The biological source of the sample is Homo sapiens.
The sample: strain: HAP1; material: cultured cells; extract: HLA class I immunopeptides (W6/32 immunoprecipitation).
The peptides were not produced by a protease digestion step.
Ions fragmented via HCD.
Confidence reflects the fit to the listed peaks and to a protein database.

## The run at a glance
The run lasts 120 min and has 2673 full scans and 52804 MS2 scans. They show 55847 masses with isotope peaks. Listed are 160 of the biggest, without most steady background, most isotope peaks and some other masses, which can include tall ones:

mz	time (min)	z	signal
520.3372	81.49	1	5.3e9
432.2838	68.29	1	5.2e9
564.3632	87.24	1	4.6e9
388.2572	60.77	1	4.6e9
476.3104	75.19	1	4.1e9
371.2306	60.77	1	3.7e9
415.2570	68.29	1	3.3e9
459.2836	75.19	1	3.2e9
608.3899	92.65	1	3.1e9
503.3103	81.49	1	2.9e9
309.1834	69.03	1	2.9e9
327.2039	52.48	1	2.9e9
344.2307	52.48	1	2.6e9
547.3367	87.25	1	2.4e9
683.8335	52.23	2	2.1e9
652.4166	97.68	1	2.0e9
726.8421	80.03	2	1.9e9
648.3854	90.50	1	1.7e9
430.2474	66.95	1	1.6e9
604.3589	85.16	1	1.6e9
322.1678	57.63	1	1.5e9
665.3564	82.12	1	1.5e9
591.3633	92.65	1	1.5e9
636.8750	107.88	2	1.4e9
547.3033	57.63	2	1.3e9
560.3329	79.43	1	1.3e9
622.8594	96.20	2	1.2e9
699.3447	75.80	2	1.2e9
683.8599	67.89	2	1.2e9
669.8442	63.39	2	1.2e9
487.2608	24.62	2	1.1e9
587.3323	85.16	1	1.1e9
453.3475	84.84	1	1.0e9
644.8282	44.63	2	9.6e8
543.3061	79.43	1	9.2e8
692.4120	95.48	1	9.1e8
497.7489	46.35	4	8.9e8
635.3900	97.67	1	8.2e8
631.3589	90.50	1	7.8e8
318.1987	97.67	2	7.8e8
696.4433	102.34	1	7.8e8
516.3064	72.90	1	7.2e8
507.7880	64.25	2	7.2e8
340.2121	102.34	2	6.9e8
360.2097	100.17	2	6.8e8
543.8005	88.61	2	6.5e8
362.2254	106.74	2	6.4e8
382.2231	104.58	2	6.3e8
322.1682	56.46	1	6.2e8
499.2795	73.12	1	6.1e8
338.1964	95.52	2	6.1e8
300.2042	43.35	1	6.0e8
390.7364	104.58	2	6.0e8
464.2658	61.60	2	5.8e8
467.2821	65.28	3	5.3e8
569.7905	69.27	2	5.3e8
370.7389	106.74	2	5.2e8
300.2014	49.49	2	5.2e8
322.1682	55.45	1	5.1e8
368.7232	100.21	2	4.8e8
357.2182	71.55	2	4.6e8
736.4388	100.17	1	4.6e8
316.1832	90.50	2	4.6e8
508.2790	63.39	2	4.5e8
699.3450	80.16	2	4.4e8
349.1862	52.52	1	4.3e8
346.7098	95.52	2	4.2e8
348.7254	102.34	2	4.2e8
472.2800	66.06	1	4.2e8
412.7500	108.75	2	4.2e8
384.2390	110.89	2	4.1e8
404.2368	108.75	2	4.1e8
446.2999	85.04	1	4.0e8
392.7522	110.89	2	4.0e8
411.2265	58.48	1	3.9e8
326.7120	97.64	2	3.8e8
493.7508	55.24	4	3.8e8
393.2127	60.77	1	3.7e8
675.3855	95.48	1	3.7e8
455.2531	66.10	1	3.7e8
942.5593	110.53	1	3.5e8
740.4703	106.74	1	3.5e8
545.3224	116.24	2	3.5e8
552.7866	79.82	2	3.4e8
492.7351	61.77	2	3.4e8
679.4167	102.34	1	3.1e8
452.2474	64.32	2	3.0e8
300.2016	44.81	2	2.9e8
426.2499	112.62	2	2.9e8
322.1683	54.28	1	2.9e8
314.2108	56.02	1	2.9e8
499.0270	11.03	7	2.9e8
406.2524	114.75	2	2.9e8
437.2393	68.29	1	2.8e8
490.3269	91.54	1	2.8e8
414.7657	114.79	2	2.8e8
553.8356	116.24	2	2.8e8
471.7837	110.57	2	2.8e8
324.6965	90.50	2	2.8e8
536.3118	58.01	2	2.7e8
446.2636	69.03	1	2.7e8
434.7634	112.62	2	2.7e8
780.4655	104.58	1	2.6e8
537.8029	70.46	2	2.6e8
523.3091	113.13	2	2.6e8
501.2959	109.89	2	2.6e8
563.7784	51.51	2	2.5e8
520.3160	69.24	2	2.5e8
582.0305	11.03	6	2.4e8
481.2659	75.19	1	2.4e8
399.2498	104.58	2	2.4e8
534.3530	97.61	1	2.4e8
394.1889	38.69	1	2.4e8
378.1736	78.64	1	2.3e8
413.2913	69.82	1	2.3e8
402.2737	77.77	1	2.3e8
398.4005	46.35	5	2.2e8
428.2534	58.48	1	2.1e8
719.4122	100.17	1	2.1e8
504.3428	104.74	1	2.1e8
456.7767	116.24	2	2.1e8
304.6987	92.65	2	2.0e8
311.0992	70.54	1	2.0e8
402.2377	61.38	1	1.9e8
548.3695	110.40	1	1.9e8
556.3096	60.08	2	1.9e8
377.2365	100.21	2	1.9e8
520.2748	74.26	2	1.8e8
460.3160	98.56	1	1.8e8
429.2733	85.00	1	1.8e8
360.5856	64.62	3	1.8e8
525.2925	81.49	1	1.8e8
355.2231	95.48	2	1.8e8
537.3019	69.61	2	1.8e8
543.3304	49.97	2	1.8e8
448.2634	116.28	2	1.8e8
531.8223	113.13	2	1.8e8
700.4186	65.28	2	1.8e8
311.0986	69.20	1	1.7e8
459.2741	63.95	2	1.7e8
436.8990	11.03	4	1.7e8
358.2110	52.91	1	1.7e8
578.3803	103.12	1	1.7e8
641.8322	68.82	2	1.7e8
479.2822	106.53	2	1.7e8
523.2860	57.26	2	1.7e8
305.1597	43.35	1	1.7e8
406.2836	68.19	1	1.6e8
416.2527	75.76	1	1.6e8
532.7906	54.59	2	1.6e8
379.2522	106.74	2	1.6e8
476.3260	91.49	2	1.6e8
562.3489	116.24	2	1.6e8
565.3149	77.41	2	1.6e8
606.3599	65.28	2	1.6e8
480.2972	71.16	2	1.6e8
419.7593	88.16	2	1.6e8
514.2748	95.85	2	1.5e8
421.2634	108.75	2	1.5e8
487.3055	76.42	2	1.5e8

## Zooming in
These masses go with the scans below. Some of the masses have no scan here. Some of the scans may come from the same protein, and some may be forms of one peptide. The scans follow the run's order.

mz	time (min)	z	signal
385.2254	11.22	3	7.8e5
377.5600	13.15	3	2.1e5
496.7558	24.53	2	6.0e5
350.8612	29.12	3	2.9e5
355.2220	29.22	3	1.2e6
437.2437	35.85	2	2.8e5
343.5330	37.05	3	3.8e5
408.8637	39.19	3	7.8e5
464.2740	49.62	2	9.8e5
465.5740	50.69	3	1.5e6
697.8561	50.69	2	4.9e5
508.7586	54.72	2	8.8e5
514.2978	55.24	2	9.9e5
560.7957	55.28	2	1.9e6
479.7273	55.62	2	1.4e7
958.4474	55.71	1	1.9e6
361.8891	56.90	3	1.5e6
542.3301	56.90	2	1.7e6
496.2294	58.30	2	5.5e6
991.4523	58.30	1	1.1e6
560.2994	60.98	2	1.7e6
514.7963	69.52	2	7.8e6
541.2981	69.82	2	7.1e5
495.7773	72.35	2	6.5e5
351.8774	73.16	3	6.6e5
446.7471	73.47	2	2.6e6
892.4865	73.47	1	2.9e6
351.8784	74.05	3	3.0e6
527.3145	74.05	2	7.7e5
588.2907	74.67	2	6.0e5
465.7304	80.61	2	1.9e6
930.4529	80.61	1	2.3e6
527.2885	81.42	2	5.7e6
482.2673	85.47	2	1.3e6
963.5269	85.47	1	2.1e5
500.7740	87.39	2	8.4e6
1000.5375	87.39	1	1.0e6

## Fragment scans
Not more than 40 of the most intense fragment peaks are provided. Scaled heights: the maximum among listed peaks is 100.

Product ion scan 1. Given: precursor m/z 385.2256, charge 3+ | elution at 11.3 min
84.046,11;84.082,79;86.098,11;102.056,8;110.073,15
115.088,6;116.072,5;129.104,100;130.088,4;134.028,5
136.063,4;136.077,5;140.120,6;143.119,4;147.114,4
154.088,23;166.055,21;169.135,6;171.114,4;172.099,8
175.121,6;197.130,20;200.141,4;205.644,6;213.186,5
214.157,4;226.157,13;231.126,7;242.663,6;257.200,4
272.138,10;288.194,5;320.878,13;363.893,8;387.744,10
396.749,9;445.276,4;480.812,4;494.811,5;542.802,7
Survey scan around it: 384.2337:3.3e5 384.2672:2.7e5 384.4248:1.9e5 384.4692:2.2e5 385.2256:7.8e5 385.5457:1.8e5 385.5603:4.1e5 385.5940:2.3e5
Candidate: REKLKHPVM(+15.99) - 90%
Peak assignments:
84.046,imm E-H2O
84.082,imm K-NH3
86.098,imm L/I
102.056,imm E
110.073,imm H
166.055,y1
363.893,parent-CH4SO^3+
387.744,b6-H2O^2+
396.749,b6^2+
445.276,b7^2+
494.811,b8^2+

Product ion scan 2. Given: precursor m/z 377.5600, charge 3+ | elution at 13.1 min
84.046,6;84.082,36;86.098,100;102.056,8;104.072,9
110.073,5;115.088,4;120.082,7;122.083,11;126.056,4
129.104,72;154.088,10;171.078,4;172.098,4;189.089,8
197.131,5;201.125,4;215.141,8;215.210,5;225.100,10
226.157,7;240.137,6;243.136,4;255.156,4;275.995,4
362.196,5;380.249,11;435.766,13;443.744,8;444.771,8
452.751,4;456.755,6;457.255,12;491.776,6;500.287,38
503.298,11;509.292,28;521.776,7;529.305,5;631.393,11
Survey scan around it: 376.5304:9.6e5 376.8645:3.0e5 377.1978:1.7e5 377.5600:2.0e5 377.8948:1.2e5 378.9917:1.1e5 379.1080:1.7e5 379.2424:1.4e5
Candidate: IEEKKNRTL - 99%
Peak assignments:
84.046,imm E-H2O
84.082,imm K-NH3
86.098,imm L/I
102.056,imm E
215.141,a2
243.136,b2
380.249,y6^2+
435.766,y7-H2O^2+
444.771,y7^2+
491.776,b8-NH3^2+
500.287,int(EKKN)
503.298,y4
509.292,y8^2+
631.393,y5

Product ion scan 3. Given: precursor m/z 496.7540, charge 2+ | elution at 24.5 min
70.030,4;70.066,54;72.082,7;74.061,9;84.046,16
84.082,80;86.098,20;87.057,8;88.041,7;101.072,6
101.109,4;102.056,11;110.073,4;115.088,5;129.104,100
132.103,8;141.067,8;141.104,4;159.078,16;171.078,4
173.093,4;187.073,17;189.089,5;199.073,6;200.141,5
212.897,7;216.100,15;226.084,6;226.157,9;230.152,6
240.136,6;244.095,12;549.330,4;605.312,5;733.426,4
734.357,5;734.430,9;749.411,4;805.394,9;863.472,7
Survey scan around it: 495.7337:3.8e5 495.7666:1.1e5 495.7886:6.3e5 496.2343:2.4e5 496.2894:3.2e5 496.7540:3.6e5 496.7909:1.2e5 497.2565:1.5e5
Candidate: NEAETKSTL - 90%
Peak assignments:
74.061,imm T
84.046,imm E-H2O
84.082,imm K-NH3
86.098,imm L/I
87.057,a1
101.109,imm K
102.056,imm E
132.103,y1
216.100,a2
226.084,b2-H2O
244.095,b2
549.330,y5
749.411,y7

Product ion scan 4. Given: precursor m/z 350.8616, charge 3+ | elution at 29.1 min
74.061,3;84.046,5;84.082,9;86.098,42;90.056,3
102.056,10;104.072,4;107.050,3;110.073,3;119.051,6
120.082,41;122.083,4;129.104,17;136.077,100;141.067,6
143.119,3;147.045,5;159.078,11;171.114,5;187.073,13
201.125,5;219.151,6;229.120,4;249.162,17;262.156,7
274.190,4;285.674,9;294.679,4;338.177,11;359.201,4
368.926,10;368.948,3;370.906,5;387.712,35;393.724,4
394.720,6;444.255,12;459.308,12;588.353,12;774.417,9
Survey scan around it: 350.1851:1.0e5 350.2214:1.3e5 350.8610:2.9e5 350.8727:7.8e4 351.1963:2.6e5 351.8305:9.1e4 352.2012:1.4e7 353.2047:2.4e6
Candidate: YLGEEGKRV - 99%
Peak assignments:
84.046,imm E-H2O
84.082,imm K-NH3
86.098,imm L/I
102.056,imm E
136.077,imm Y
143.119,int(LG-CO)
159.078,int(GE-CO)
171.114,int(LG)
187.073,int(GE)
249.162,a2
274.190,y2
285.674,y5-H2O^2+
294.679,y5^2+
359.201,y6^2+
387.712,y7^2+
444.255,y8^2+
459.308,y4
588.353,y5
774.417,y7

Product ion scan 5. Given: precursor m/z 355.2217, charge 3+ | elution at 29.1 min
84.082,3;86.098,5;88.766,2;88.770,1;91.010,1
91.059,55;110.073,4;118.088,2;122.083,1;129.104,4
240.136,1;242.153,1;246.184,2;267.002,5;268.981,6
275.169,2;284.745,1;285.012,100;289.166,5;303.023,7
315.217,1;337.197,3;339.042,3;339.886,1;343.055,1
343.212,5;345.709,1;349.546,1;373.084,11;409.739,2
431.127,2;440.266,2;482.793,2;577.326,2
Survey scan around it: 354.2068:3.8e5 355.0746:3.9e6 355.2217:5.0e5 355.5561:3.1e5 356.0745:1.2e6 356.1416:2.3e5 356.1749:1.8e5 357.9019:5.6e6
Candidate: RSVPHLQKV - 90%
Peak assignments:
84.082,imm K-NH3
86.098,imm L/I
110.073,imm H
118.088,y1
246.184,y2
289.166,b5^2+
315.217,a3
337.197,b6-NH3^2+
343.212,b3
345.709,b6^2+
349.546,parent-NH3^3+
409.739,b7^2+
440.266,b4
577.326,b5

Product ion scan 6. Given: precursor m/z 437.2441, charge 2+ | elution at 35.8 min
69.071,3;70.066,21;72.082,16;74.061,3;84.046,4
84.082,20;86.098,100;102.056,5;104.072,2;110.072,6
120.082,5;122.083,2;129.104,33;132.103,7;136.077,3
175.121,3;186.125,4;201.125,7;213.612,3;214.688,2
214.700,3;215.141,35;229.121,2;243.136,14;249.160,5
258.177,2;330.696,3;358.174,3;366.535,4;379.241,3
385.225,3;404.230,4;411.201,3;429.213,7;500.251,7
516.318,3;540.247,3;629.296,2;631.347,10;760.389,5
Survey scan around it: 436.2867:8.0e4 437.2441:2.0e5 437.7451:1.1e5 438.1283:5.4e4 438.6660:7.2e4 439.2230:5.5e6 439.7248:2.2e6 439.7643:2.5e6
Candidate: IEDGGKAAL - 99%
Peak assignments:
84.046,imm E-H2O
84.082,imm K-NH3
86.098,imm L/I
102.056,imm E
132.103,y1
186.125,int(GK)
215.141,a2
243.136,b2
358.174,int(DGGK)
516.318,y6
631.347,y7
760.389,y8

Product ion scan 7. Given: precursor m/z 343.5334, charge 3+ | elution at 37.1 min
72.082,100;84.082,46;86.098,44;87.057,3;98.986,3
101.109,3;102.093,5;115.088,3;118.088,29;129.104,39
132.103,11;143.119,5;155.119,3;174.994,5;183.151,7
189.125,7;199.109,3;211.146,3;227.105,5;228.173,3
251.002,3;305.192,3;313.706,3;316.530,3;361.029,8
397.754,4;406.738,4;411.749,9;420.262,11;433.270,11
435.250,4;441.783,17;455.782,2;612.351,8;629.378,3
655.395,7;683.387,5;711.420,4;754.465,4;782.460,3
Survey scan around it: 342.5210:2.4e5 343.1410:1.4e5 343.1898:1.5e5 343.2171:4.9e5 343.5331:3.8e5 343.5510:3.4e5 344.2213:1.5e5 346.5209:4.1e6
Candidate: RETKPEVGL - 75% / LREAAALGDI - 10% / none of these - 15%
The evidence is split between these peptides.
Peak assignments for the first candidate:
72.082,imm V
84.082,imm K-NH3
86.098,imm L/I
101.109,imm K
132.103,y1
189.125,y2
612.351,b5

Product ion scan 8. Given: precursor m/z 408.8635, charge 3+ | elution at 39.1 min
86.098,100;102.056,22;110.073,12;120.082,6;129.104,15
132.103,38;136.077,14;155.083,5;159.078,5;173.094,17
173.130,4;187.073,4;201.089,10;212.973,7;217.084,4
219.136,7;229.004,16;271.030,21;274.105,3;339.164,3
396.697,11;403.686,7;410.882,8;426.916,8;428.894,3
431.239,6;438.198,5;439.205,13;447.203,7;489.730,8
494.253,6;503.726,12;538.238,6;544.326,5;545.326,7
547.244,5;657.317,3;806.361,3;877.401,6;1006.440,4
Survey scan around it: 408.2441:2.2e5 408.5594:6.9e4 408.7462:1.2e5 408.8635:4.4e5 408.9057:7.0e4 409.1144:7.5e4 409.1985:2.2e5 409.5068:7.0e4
Candidate: AEHRYYGESL - 99%
Peak assignments:
86.098,imm L/I
102.056,imm E
110.073,imm H
132.103,y1
136.077,imm Y
159.078,int(GE-CO)
173.094,a2
187.073,int(GE)
201.089,b2
217.084,int(ES)
219.136,y2
274.105,int(GES)
439.205,b7^2+
494.253,b4
503.726,b8^2+
538.238,b9-H2O^2+
547.244,b9^2+
657.317,b5
877.401,b7
1006.440,b8

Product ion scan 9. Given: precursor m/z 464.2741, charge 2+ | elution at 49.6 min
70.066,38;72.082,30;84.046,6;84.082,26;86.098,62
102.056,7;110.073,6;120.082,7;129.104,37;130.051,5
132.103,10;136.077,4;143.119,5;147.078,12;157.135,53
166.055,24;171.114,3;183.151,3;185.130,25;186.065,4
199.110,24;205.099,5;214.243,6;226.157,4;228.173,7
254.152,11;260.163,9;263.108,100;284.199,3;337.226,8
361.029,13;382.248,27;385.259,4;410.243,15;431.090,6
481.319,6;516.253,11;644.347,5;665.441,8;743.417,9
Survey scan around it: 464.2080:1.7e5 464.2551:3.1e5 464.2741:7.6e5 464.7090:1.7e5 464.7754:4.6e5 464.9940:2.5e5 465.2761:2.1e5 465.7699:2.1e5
Candidate: AIVKPGVPM(+15.99) - 99%
Peak assignments:
70.066,imm P
72.082,imm V
84.082,imm K-NH3
86.098,imm L/I
102.056,y1-CH4SO
157.135,a2
166.055,y1
185.130,b2
199.110,y2-CH4SO
226.157,int(KP)
228.173,int(VK)
254.152,int(PGV)
263.108,y2
284.199,b3
382.248,int(VKPG)
516.253,y5
644.347,y6
665.441,b7
743.417,y7

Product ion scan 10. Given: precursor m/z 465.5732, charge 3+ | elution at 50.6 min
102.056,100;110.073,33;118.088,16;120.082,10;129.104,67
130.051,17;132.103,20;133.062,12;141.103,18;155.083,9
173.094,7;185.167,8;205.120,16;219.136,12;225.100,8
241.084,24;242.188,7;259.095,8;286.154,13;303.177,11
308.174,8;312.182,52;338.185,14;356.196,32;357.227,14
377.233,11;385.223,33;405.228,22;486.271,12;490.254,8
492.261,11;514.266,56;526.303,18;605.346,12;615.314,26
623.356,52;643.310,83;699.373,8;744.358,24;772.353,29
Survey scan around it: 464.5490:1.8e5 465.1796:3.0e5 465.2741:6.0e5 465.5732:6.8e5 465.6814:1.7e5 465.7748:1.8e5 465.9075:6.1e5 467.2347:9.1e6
Candidate: REVEEEPGIHSL - 99%
Peak assignments:
102.056,imm E
110.073,imm H
132.103,y1
155.083,int(PG)
219.136,y2
225.100,int(HS)
241.084,int(EE-H2O)
259.095,int(EE)
286.154,b2
303.177,y6-H2O^2+
308.174,int(GIH)
312.182,y6^2+
338.185,y3-H2O
356.196,y3
357.227,a3
385.223,b3
405.228,int(PGIH)
486.271,a4
492.261,int(PGIHS)
514.266,b4
526.303,y5
605.346,y6-H2O
615.314,a5
623.356,y6
643.310,b5
744.358,a6
772.353,b6

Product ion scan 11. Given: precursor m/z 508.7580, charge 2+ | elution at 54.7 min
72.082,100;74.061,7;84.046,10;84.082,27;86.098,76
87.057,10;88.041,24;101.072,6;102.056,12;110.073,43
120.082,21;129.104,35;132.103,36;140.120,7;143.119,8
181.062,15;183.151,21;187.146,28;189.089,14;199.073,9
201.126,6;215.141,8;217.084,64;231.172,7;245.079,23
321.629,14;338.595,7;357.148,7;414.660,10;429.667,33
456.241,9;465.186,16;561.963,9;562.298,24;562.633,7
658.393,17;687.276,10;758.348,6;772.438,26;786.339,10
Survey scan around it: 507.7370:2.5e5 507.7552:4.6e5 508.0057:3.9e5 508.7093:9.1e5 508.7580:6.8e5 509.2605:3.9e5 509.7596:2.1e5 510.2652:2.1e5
Candidate: DENGDRVVL - 99%
Peak assignments:
72.082,imm V
84.046,imm E-H2O
86.098,imm L/I
87.057,imm N
88.041,a1
102.056,imm E
132.103,y1
217.084,a2
231.172,y2
245.079,b2
658.393,y6
687.276,b6
758.348,a7
772.438,y7
786.339,b7

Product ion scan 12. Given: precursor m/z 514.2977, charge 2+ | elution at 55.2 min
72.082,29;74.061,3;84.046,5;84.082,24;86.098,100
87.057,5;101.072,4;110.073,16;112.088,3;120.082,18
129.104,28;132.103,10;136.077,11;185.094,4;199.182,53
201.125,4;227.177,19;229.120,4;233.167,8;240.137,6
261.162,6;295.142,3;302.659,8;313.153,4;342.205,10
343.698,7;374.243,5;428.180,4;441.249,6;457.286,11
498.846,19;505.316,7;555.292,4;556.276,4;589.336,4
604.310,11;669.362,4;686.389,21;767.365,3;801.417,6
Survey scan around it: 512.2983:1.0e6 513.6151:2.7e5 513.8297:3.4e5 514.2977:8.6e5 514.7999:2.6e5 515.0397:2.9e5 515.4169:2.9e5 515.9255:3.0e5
Candidate: LLDPSQKNL - 99%
Peak assignments:
84.046,imm Q-NH3
84.082,imm K-NH3
86.098,imm L/I
87.057,imm N
101.072,imm Q
132.103,y1
185.094,int(PS)
199.182,a2
227.177,b2
229.120,y2-NH3
295.142,int(PSQ-H2O)
313.153,int(PSQ)
342.205,b3
343.698,y6^2+
374.243,y3
428.180,int(DPSQ)
441.249,int(PSQK)
555.292,int(PSQKN)
589.336,y5
669.362,y6-NH3
686.389,y6
801.417,y7

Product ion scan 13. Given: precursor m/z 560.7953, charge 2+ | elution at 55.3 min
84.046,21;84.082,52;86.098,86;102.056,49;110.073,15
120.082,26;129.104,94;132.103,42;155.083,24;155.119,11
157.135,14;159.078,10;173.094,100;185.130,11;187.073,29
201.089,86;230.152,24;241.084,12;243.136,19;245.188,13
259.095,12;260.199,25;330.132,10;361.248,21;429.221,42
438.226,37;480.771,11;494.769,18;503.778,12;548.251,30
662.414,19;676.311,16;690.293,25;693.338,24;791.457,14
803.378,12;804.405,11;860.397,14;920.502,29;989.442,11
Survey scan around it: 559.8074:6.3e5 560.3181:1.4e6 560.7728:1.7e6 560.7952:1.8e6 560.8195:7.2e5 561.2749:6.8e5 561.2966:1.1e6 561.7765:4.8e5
Candidate: AEEESTLTKL - 99%
Peak assignments:
84.046,imm E-H2O
84.082,imm K-NH3
86.098,imm L/I
102.056,imm E
132.103,y1
173.094,a2
201.089,b2
260.199,y2
330.132,b3
361.248,y3
662.414,y6
791.457,y7
920.502,y8

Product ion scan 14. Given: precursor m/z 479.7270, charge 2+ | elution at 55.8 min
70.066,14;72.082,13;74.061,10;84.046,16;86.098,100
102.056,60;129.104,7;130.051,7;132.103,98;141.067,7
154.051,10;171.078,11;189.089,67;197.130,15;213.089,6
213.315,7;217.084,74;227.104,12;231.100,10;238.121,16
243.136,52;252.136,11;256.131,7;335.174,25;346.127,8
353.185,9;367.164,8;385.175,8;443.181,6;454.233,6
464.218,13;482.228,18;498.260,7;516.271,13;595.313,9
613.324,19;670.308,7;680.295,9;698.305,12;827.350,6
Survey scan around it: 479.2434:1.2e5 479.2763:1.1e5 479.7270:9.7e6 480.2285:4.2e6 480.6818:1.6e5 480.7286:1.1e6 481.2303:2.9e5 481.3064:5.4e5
Candidate: SEEPPGTEL - 99%
Peak assignments:
70.066,imm P
74.061,imm T
84.046,imm E-H2O
86.098,imm L/I
102.056,imm E
132.103,y1
189.089,a2
213.089,int(TE-H2O)
217.084,b2
227.104,int(EP)
231.100,int(TE)
238.121,int(PGT-H2O)
243.136,y2-H2O
252.136,int(PPG)
256.131,int(PGT)
346.127,b3
353.185,int(PPGT)
385.175,int(PGTE)
443.181,b4
482.228,int(PPGTE)
498.260,y5-H2O
516.271,y5
595.313,y6-H2O
613.324,y6
670.308,a7
680.295,b7-H2O
698.305,b7
827.350,b8

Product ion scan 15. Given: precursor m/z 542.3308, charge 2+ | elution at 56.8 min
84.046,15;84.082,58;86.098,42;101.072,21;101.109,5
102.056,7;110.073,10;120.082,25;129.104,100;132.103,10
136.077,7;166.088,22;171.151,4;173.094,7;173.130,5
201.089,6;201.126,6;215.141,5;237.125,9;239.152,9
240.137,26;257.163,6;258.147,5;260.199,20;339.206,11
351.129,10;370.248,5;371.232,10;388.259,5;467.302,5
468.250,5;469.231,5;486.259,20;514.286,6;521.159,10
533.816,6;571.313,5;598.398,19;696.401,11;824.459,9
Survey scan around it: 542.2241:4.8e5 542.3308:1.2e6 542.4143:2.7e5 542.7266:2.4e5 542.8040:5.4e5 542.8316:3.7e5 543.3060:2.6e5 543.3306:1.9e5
Candidate: KELDPIQKL - 99%
Peak assignments:
84.046,imm E-H2O
84.082,imm K-NH3
86.098,imm L/I
101.072,imm Q
101.109,a1
102.056,imm E
132.103,y1
240.137,b2-H2O
258.147,b2
260.199,y2
339.206,int(PIQ)
370.248,y3-H2O
371.232,b3
388.259,y3
467.302,int(PIQK)
468.250,b4-H2O
469.231,b4-NH3
486.259,b4
533.816,parent-NH3^2+
598.398,y5
696.401,b6
824.459,b7

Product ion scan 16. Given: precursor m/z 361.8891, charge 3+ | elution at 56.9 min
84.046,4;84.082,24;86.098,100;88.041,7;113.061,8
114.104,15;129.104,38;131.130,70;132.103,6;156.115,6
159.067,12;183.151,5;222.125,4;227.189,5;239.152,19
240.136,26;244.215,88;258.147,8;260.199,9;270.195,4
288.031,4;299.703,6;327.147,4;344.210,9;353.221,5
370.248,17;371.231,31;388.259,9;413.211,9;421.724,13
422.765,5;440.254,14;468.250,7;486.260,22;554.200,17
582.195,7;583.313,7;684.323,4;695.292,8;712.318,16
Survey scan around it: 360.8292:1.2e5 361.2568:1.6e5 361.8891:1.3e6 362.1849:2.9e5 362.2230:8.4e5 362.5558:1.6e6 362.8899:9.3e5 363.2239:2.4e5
The same neutral mass as scan 15, in a different charge state and at about the same time. Recurring here: scan 15's b2, b3, b4, y1, y2 and y3.
Candidate: KELDPIQKL - 99%
Peak assignments:
84.046,imm E-H2O
84.082,imm K-NH3
86.098,imm L/I
88.041,imm D
132.103,y1
240.136,b2-H2O
258.147,b2
260.199,y2
299.703,y5^2+
353.221,b3-H2O
370.248,y3-H2O
371.231,b3
388.259,y3
468.250,b4-H2O
486.260,b4
583.313,b5

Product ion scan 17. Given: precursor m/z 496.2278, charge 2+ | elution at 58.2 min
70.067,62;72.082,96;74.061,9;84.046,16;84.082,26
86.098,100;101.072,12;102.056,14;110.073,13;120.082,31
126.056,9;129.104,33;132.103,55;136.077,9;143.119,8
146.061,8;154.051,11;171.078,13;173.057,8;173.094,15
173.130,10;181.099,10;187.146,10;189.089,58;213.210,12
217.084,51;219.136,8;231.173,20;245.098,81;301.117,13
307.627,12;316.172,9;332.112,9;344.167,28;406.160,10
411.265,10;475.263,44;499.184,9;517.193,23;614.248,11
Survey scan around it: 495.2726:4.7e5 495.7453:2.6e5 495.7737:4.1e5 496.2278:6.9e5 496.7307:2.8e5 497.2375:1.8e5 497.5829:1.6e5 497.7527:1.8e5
Candidate: SEDGQPM(+15.99)VL - 99%
Peak assignments:
70.067,imm P
72.082,imm V
84.046,imm E-H2O
86.098,imm L/I
101.072,imm Q
102.056,imm E
132.103,y1
173.057,int(DG)
189.089,a2
217.084,b2
231.173,y2
245.098,int(PM(+15.99))
301.117,int(DGQ)
332.112,b3
344.167,int(PM(+15.99)V)
411.265,y4-CH4SO
475.263,y4
499.184,b5-H2O
517.193,b5
614.248,b6

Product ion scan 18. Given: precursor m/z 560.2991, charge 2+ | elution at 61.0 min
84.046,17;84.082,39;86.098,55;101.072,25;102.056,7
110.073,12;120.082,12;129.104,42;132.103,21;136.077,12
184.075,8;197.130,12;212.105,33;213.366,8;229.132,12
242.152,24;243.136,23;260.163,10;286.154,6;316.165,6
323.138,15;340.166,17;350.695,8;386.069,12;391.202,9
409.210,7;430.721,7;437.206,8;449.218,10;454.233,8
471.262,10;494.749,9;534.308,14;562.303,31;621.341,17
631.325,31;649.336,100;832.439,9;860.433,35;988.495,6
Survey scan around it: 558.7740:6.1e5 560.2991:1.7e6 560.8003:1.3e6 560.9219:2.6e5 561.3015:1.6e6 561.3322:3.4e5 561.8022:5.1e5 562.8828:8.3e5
Candidate: REYLSPNQL - 99%
Peak assignments:
84.046,imm E-H2O
86.098,imm L/I
101.072,imm Q
102.056,imm E
132.103,y1
136.077,imm Y
212.105,int(PN)
242.152,y2-H2O
243.136,y2-NH3
260.163,y2
286.154,b2
316.165,b5-H2O^2+
340.166,int(PNQ)
430.721,b7^2+
449.218,b3
454.233,y4-NH3
471.262,y4
494.749,b8^2+
534.308,a4
562.303,b4
621.341,a5
631.325,b5-H2O
649.336,b5
832.439,a7
860.433,b7
988.495,b8

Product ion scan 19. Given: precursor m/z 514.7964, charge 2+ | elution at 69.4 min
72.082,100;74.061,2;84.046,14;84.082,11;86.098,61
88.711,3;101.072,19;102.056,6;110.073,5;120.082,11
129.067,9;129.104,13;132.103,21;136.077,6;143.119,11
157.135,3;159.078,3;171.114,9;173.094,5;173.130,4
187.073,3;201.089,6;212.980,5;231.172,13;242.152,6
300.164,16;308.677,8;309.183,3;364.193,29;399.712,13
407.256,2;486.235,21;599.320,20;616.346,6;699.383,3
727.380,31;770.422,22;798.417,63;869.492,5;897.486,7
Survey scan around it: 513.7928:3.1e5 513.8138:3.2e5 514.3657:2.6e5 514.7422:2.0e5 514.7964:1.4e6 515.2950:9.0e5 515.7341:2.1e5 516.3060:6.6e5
Candidate: REAELQAVL - 99%
Peak assignments:
72.082,imm V
84.046,imm E-H2O
86.098,imm L/I
101.072,imm Q
102.056,imm E
132.103,y1
143.119,int(AV-CO)
171.114,int(AV)
173.094,int(EA-CO)
201.089,int(EA)
231.172,y2
242.152,int(LQ)
300.164,b5^2+
364.193,b6^2+
399.712,b7^2+
486.235,b4
599.320,b5
699.383,a6
727.380,b6
770.422,a7
798.417,b7
869.492,a8
897.486,b8

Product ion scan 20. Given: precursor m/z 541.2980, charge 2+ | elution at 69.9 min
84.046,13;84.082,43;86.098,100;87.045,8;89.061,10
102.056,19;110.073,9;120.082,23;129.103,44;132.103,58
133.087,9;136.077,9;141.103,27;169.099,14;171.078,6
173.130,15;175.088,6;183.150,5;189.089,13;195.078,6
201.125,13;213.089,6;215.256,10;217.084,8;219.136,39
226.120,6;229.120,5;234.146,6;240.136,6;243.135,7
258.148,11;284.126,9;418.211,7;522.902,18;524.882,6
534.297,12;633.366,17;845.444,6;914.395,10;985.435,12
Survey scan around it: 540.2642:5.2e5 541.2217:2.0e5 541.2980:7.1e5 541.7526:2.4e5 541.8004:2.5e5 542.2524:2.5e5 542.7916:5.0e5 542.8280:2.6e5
Candidate: KEYLVETSL - 99%
Peak assignments:
84.046,imm E-H2O
84.082,imm K-NH3
86.098,imm L/I
102.056,imm E
132.103,y1
136.077,imm Y
171.078,int(TS-H2O)
189.089,int(TS)
201.125,y2-H2O
219.136,y2
229.120,int(VE)
240.136,b2-H2O
258.148,b2
534.297,b4
633.366,b5
845.444,b7-H2O

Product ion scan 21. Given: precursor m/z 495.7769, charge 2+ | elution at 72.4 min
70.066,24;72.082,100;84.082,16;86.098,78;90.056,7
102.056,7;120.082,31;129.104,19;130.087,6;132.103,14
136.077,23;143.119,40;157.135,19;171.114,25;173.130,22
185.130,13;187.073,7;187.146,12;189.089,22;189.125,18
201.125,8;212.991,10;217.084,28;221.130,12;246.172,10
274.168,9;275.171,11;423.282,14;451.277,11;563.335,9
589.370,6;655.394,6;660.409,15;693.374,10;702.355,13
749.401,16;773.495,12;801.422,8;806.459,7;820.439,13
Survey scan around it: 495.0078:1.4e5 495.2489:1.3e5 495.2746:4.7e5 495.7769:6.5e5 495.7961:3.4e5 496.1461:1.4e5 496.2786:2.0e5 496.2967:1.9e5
Candidate: GLAGEFQRL - 99%
Peak assignments:
86.098,imm L/I
102.056,imm E
120.082,imm F
132.103,y1
143.119,a2
171.114,b2
563.335,y4
749.401,y6
820.439,y7

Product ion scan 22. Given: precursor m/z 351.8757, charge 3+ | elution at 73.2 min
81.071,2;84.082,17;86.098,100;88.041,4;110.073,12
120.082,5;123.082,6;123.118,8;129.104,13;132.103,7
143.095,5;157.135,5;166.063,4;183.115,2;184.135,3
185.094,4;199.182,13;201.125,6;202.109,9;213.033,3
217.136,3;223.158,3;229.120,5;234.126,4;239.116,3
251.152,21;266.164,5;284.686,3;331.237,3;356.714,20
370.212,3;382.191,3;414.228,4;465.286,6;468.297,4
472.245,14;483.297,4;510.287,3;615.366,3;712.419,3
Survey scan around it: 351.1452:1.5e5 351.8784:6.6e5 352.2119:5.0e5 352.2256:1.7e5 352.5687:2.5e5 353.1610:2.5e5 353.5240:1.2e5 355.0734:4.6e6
Candidate: LIDPFHKAI - 90%
Peak assignments:
84.082,imm K-NH3
86.098,imm L/I
88.041,imm D
110.073,imm H
120.082,imm F
132.103,y1
199.182,a2
201.125,int(ID-CO)
229.120,int(ID)
266.164,int(HK)
331.237,y3
356.714,y6^2+
382.191,int(PFH)
414.228,y7^2+
468.297,y4
510.287,int(PFHK)
615.366,y5
712.419,y6

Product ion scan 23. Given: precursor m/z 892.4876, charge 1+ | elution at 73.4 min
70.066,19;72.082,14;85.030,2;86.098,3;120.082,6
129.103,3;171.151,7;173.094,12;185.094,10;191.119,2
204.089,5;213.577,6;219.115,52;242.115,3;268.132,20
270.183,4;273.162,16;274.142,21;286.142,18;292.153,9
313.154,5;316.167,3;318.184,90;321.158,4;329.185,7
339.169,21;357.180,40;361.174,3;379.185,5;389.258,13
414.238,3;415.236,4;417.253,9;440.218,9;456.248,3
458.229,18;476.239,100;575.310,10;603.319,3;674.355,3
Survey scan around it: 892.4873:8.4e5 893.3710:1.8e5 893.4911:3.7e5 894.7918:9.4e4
Candidate: FAVVPSTAT - 99%
Peak assignments:
70.066,imm P
72.082,imm V
120.082,imm F
173.094,y2-H2O
185.094,int(PS)
191.119,a2
219.115,b2
268.132,int(PST-H2O)
270.183,int(AVV)
274.142,y3-H2O
286.142,int(PST)
292.153,y3
318.184,b3
357.180,int(PSTA)
361.174,y4-H2O
379.185,y4
389.258,a4
417.253,b4
458.229,y5-H2O
476.239,y5
575.310,y6

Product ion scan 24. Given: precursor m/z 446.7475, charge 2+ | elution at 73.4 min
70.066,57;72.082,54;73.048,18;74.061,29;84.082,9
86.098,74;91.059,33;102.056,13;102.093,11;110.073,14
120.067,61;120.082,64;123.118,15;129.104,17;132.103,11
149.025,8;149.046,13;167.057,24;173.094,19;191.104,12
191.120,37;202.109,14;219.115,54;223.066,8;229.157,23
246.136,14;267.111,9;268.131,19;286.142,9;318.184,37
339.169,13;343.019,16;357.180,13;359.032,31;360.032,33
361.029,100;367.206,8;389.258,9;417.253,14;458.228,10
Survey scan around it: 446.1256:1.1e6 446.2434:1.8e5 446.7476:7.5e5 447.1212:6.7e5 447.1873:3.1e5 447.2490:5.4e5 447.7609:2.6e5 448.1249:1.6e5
The same neutral mass as scan 23, in a different charge state and at about the same time. Shared peaks include scan 23's b2, b3 and b4.
Candidate: FAVVPSTAT - 99%
Peak assignments:
70.066,imm P
72.082,imm V
74.061,imm T
102.056,y1-H2O
120.067,y1
120.082,imm F
173.094,y2-H2O
191.104,y2
191.120,a2
219.115,b2
268.131,int(PST-H2O)
286.142,int(PST)
318.184,b3
357.180,int(PSTA)
389.258,a4
417.253,b4
458.228,y5-H2O

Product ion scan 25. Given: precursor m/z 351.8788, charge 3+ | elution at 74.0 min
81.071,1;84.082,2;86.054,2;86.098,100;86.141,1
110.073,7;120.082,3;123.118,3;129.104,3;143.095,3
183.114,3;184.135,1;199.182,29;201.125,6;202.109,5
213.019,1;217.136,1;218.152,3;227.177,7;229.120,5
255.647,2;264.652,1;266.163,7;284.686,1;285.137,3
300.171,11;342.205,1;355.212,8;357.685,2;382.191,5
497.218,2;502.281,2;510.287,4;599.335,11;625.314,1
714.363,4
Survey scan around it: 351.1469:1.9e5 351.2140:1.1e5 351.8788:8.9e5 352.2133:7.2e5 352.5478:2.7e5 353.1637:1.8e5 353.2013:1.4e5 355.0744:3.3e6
Candidate: ILIDPFHKA - 99%
Peak assignments:
84.082,imm K-NH3
86.098,imm L/I
110.073,imm H
120.082,imm F
199.182,a2
201.125,y2-NH3
218.152,y2
227.177,b2
229.120,int(ID)
266.163,int(HK)
285.137,int(FH)
300.171,y5^2+
342.205,int(LID)
355.212,y3
357.685,y6^2+
382.191,int(PFH)
497.218,int(DPFH)
502.281,y4
510.287,int(PFHK)
599.335,y5
714.363,y6

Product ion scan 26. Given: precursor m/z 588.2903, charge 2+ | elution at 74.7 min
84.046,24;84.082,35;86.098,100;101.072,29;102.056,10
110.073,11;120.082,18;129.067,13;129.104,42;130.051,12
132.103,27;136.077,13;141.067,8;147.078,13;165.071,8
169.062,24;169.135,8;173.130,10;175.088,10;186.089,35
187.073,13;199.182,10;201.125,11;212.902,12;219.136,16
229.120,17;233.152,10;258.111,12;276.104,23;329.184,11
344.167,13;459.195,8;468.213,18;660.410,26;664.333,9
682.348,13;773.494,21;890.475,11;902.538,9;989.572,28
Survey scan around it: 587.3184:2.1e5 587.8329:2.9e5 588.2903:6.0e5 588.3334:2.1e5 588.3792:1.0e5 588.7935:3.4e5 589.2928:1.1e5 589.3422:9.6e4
Candidate: QEIDPVM(+15.99)QSL - 90%
Peak assignments:
84.046,imm E-H2O
86.098,imm L/I
101.072,a1
102.056,imm E
132.103,y1
201.125,y2-H2O
219.136,y2
258.111,b2
329.184,y3-H2O
344.167,int(PVM(+15.99))
459.195,int(DPVM(+15.99))
468.213,b4-H2O
664.333,b6-H2O
682.348,b6

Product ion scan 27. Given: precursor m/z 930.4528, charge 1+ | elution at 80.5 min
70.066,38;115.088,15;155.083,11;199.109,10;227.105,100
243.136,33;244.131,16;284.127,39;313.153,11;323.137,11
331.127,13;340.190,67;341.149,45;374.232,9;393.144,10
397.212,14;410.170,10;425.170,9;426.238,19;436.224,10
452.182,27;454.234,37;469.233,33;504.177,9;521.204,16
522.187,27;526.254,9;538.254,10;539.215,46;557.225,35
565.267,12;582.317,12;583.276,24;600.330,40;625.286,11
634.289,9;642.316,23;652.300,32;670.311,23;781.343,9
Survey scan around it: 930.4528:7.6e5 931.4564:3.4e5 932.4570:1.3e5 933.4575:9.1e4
Candidate: SEGGPELEL - 90%
Peak assignments:
70.066,imm P
243.136,y2-H2O
284.127,int(GPE)
331.127,b4
340.190,int(PEL)
341.149,int(EGGP)
374.232,y3
397.212,int(GPEL)
410.170,b5-H2O
469.233,int(PELE)
539.215,b6-H2O
557.225,b6
582.317,y5-H2O
600.330,y5
642.316,a7
652.300,b7-H2O
670.311,b7
781.343,b8-H2O

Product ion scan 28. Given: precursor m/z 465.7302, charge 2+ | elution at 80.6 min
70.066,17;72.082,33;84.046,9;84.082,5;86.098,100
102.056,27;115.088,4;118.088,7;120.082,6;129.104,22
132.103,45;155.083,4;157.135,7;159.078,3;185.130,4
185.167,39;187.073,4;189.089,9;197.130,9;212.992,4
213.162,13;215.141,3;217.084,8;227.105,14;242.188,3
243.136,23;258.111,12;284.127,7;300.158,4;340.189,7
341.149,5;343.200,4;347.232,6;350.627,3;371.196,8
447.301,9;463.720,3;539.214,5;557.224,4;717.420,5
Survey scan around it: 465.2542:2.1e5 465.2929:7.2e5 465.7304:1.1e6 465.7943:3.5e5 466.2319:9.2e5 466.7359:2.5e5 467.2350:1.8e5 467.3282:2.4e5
Candidate: SEGGPELEL - 90%
Peak assignments:
70.066,imm P
84.046,imm E-H2O
86.098,imm L/I
102.056,imm E
132.103,y1
155.083,int(GP)
159.078,int(EG-CO)
187.073,int(EG)
189.089,a2
217.084,b2
227.105,int(PE)
243.136,y2-H2O
284.127,int(GPE)
340.189,int(PEL)
341.149,int(EGGP)
539.214,b6-H2O
557.224,b6

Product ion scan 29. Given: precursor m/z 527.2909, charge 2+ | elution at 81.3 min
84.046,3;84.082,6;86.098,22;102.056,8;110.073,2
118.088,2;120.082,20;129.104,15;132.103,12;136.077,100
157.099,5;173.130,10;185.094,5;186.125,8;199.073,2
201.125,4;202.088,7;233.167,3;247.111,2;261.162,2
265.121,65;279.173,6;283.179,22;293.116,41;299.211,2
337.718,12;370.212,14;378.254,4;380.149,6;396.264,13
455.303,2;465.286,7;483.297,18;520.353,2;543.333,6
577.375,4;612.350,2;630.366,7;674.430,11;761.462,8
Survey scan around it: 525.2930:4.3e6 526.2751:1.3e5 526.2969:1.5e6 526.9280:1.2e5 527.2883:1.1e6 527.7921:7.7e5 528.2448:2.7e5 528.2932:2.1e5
Candidate: YESPGKIFL - 99%
Peak assignments:
84.046,imm E-H2O
84.082,imm K-NH3
86.098,imm L/I
102.056,imm E
120.082,imm F
132.103,y1
136.077,imm Y
157.099,int(SP-CO)
185.094,int(SP)
186.125,int(GK)
261.162,y2-H2O
265.121,a2
279.173,y2
283.179,int(PGK)
293.116,b2
299.211,int(GKI)
337.718,y6^2+
370.212,int(SPGK)
380.149,b3
396.264,int(PGKI)
520.353,y4
543.333,int(PGKIF)
577.375,y5
674.430,y6
761.462,y7

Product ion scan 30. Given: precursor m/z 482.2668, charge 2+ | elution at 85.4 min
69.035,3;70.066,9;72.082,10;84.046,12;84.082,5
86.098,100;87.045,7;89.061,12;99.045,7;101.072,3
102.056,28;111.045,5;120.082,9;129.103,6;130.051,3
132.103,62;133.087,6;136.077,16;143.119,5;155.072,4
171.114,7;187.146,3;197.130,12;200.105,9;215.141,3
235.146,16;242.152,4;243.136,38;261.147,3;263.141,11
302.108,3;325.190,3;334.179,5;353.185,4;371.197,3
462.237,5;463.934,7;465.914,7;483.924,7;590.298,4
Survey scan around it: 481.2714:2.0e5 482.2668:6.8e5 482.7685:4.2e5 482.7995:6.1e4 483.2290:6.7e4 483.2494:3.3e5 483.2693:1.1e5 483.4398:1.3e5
Candidate: YVAQAGLEL - 99%
Peak assignments:
72.082,imm V
84.046,imm E-H2O
86.098,imm L/I
101.072,imm Q
102.056,imm E
132.103,y1
136.077,imm Y
143.119,int(VA-CO)
171.114,int(VA)
200.105,int(AQ)
235.146,a2
242.152,int(AGL)
243.136,y2-H2O
261.147,y2
263.141,b2
334.179,b3
371.197,int(AGLE)
462.237,b4
590.298,b6

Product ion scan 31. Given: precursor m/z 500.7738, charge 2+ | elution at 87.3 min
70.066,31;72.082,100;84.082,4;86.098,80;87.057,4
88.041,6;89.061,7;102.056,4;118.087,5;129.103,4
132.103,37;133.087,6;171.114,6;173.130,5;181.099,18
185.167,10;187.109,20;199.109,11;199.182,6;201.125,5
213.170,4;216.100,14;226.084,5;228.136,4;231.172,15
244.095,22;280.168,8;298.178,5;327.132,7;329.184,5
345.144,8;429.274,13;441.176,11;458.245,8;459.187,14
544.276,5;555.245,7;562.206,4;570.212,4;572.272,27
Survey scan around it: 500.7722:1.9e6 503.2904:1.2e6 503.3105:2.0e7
Candidate: NETNIPTVL - 99%
Peak assignments:
70.066,imm P
72.082,imm V
86.098,imm L/I
87.057,a1
102.056,imm E
132.103,y1
171.114,int(PT-CO)
173.130,int(TV-CO)
181.099,int(PT-H2O)
199.109,int(PT)
201.125,int(TV)
216.100,a2
226.084,b2-H2O
228.136,int(NI)
231.172,y2
244.095,b2
280.168,int(PTV-H2O)
298.178,int(PTV)
327.132,b3-H2O
329.184,int(TNI)
345.144,b3
429.274,y4
441.176,b4-H2O
459.187,b4
544.276,a5
555.245,b5-NH3
572.272,b5

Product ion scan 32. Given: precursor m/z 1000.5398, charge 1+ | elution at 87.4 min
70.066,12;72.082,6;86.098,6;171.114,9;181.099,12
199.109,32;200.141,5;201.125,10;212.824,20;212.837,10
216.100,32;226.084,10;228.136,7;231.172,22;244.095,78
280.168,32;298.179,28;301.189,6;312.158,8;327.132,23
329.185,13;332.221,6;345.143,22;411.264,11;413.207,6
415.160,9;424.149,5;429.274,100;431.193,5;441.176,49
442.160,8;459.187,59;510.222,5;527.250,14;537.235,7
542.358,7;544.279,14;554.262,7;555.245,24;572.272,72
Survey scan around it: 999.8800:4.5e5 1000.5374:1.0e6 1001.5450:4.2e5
Same neutral mass as scan 31, in a different charge state and at about the same time. Recurring here: scan 31's b2, b3, b4, b5, y2 and y4.
Candidate: NETNIPTVL - 99%
Peak assignments:
70.066,imm P
72.082,imm V
86.098,imm L/I
171.114,int(PT-CO)
181.099,int(PT-H2O)
199.109,int(PT)
200.141,int(NI-CO)
201.125,int(TV)
216.100,a2
228.136,int(NI)
231.172,y2
244.095,b2
280.168,int(PTV-H2O)
298.179,int(PTV)
329.185,int(TNI)
332.221,y3
345.143,b3
411.264,y4-H2O
429.274,y4
431.193,a4
441.176,b4-H2O
442.160,b4-NH3
459.187,b4
542.358,y5
544.279,a5
554.262,b5-H2O
555.245,b5-NH3
572.272,b5

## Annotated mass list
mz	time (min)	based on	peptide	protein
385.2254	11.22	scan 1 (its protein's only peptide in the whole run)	REKLKHPVM(+15.99)	PACC1 (rests on one peptide)
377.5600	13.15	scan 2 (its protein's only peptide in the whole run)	IEEKKNRTL	ZUP1 (rests on one peptide)
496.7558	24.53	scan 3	NEAETKSTL	KIF5C
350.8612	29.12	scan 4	YLGEEGKRV	NTMT1
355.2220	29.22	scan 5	RSVPHLQKV	ANXA2 (or a close relative)
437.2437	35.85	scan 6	IEDGGKAAL	SHROOM4
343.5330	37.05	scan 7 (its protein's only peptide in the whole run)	RETKPEVGL (uncertain)	MYO9A, if the peptide is right (rests on one peptide)
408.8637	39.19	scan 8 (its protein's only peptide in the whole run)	AEHRYYGESL	PRCP (rests on one peptide)
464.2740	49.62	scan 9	AIVKPGVPM(+15.99)	HYOU1
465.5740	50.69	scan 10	REVEEEPGIHSL	HYOU1
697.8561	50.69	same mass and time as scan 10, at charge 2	REVEEEPGIHSL	HYOU1
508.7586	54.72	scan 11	DENGDRVVL	MAP3K5
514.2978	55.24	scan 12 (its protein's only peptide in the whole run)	LLDPSQKNL	ZNF124 (or a close relative) (rests on one peptide)
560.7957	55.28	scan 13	AEEESTLTKL	HYOU1
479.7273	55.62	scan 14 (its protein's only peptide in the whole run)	SEEPPGTEL	SECISBP2 (rests on one peptide)
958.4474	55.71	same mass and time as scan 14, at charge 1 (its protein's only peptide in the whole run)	SEEPPGTEL	SECISBP2 (rests on one peptide)
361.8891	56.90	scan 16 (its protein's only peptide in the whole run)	KELDPIQKL	ATP5PF (rests on one peptide)
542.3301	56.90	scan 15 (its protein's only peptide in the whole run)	KELDPIQKL	ATP5PF (rests on one peptide)
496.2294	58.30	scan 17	SEDGQPM(+15.99)VL	KDM3B
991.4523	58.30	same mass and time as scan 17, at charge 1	SEDGQPM(+15.99)VL	KDM3B
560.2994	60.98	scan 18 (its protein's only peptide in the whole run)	REYLSPNQL	RPS6KA2 (rests on one peptide)
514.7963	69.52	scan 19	REAELQAVL	TBRG4
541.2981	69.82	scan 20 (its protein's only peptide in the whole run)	KEYLVETSL	MIER3 (rests on one peptide)
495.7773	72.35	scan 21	GLAGEFQRL	OGA
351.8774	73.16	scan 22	LIDPFHKAI	RPL15
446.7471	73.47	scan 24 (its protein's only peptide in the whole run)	FAVVPSTAT	CLSTN1 (rests on one peptide)
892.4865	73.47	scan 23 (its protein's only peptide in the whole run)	FAVVPSTAT	CLSTN1 (rests on one peptide)
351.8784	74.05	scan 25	ILIDPFHKA	RPL15
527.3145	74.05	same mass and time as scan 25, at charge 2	ILIDPFHKA	RPL15
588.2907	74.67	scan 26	QEIDPVM(+15.99)QSL	EP300 (or a close relative)
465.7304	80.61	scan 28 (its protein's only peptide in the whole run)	SEGGPELEL	TCF20 (rests on one peptide)
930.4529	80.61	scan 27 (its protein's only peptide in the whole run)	SEGGPELEL	TCF20 (rests on one peptide)
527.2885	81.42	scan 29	YESPGKIFL	MIS18BP1
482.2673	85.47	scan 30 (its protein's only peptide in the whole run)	YVAQAGLEL	GVQW3 (or a close relative) (rests on one peptide)
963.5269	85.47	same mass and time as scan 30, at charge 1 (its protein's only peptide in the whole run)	YVAQAGLEL	GVQW3 (or a close relative) (rests on one peptide)
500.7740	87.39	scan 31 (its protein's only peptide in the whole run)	NETNIPTVL	AP3B2 (rests on one peptide)
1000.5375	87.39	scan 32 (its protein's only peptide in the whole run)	NETNIPTVL	AP3B2 (rests on one peptide)

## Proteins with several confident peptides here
- Scans 9, 10 and 13: 3 peptides of Hypoxia up-regulated protein 1 (HYOU1, Q9Y4L1). These scans cover residues 48-56, 451-462 and 568-577 of its 999 residues.
- Scans 22 and 25: 2 peptides of Large ribosomal subunit protein eL15 (RPL15, P61313). These scans cover residues 133-142 of its 204 residues.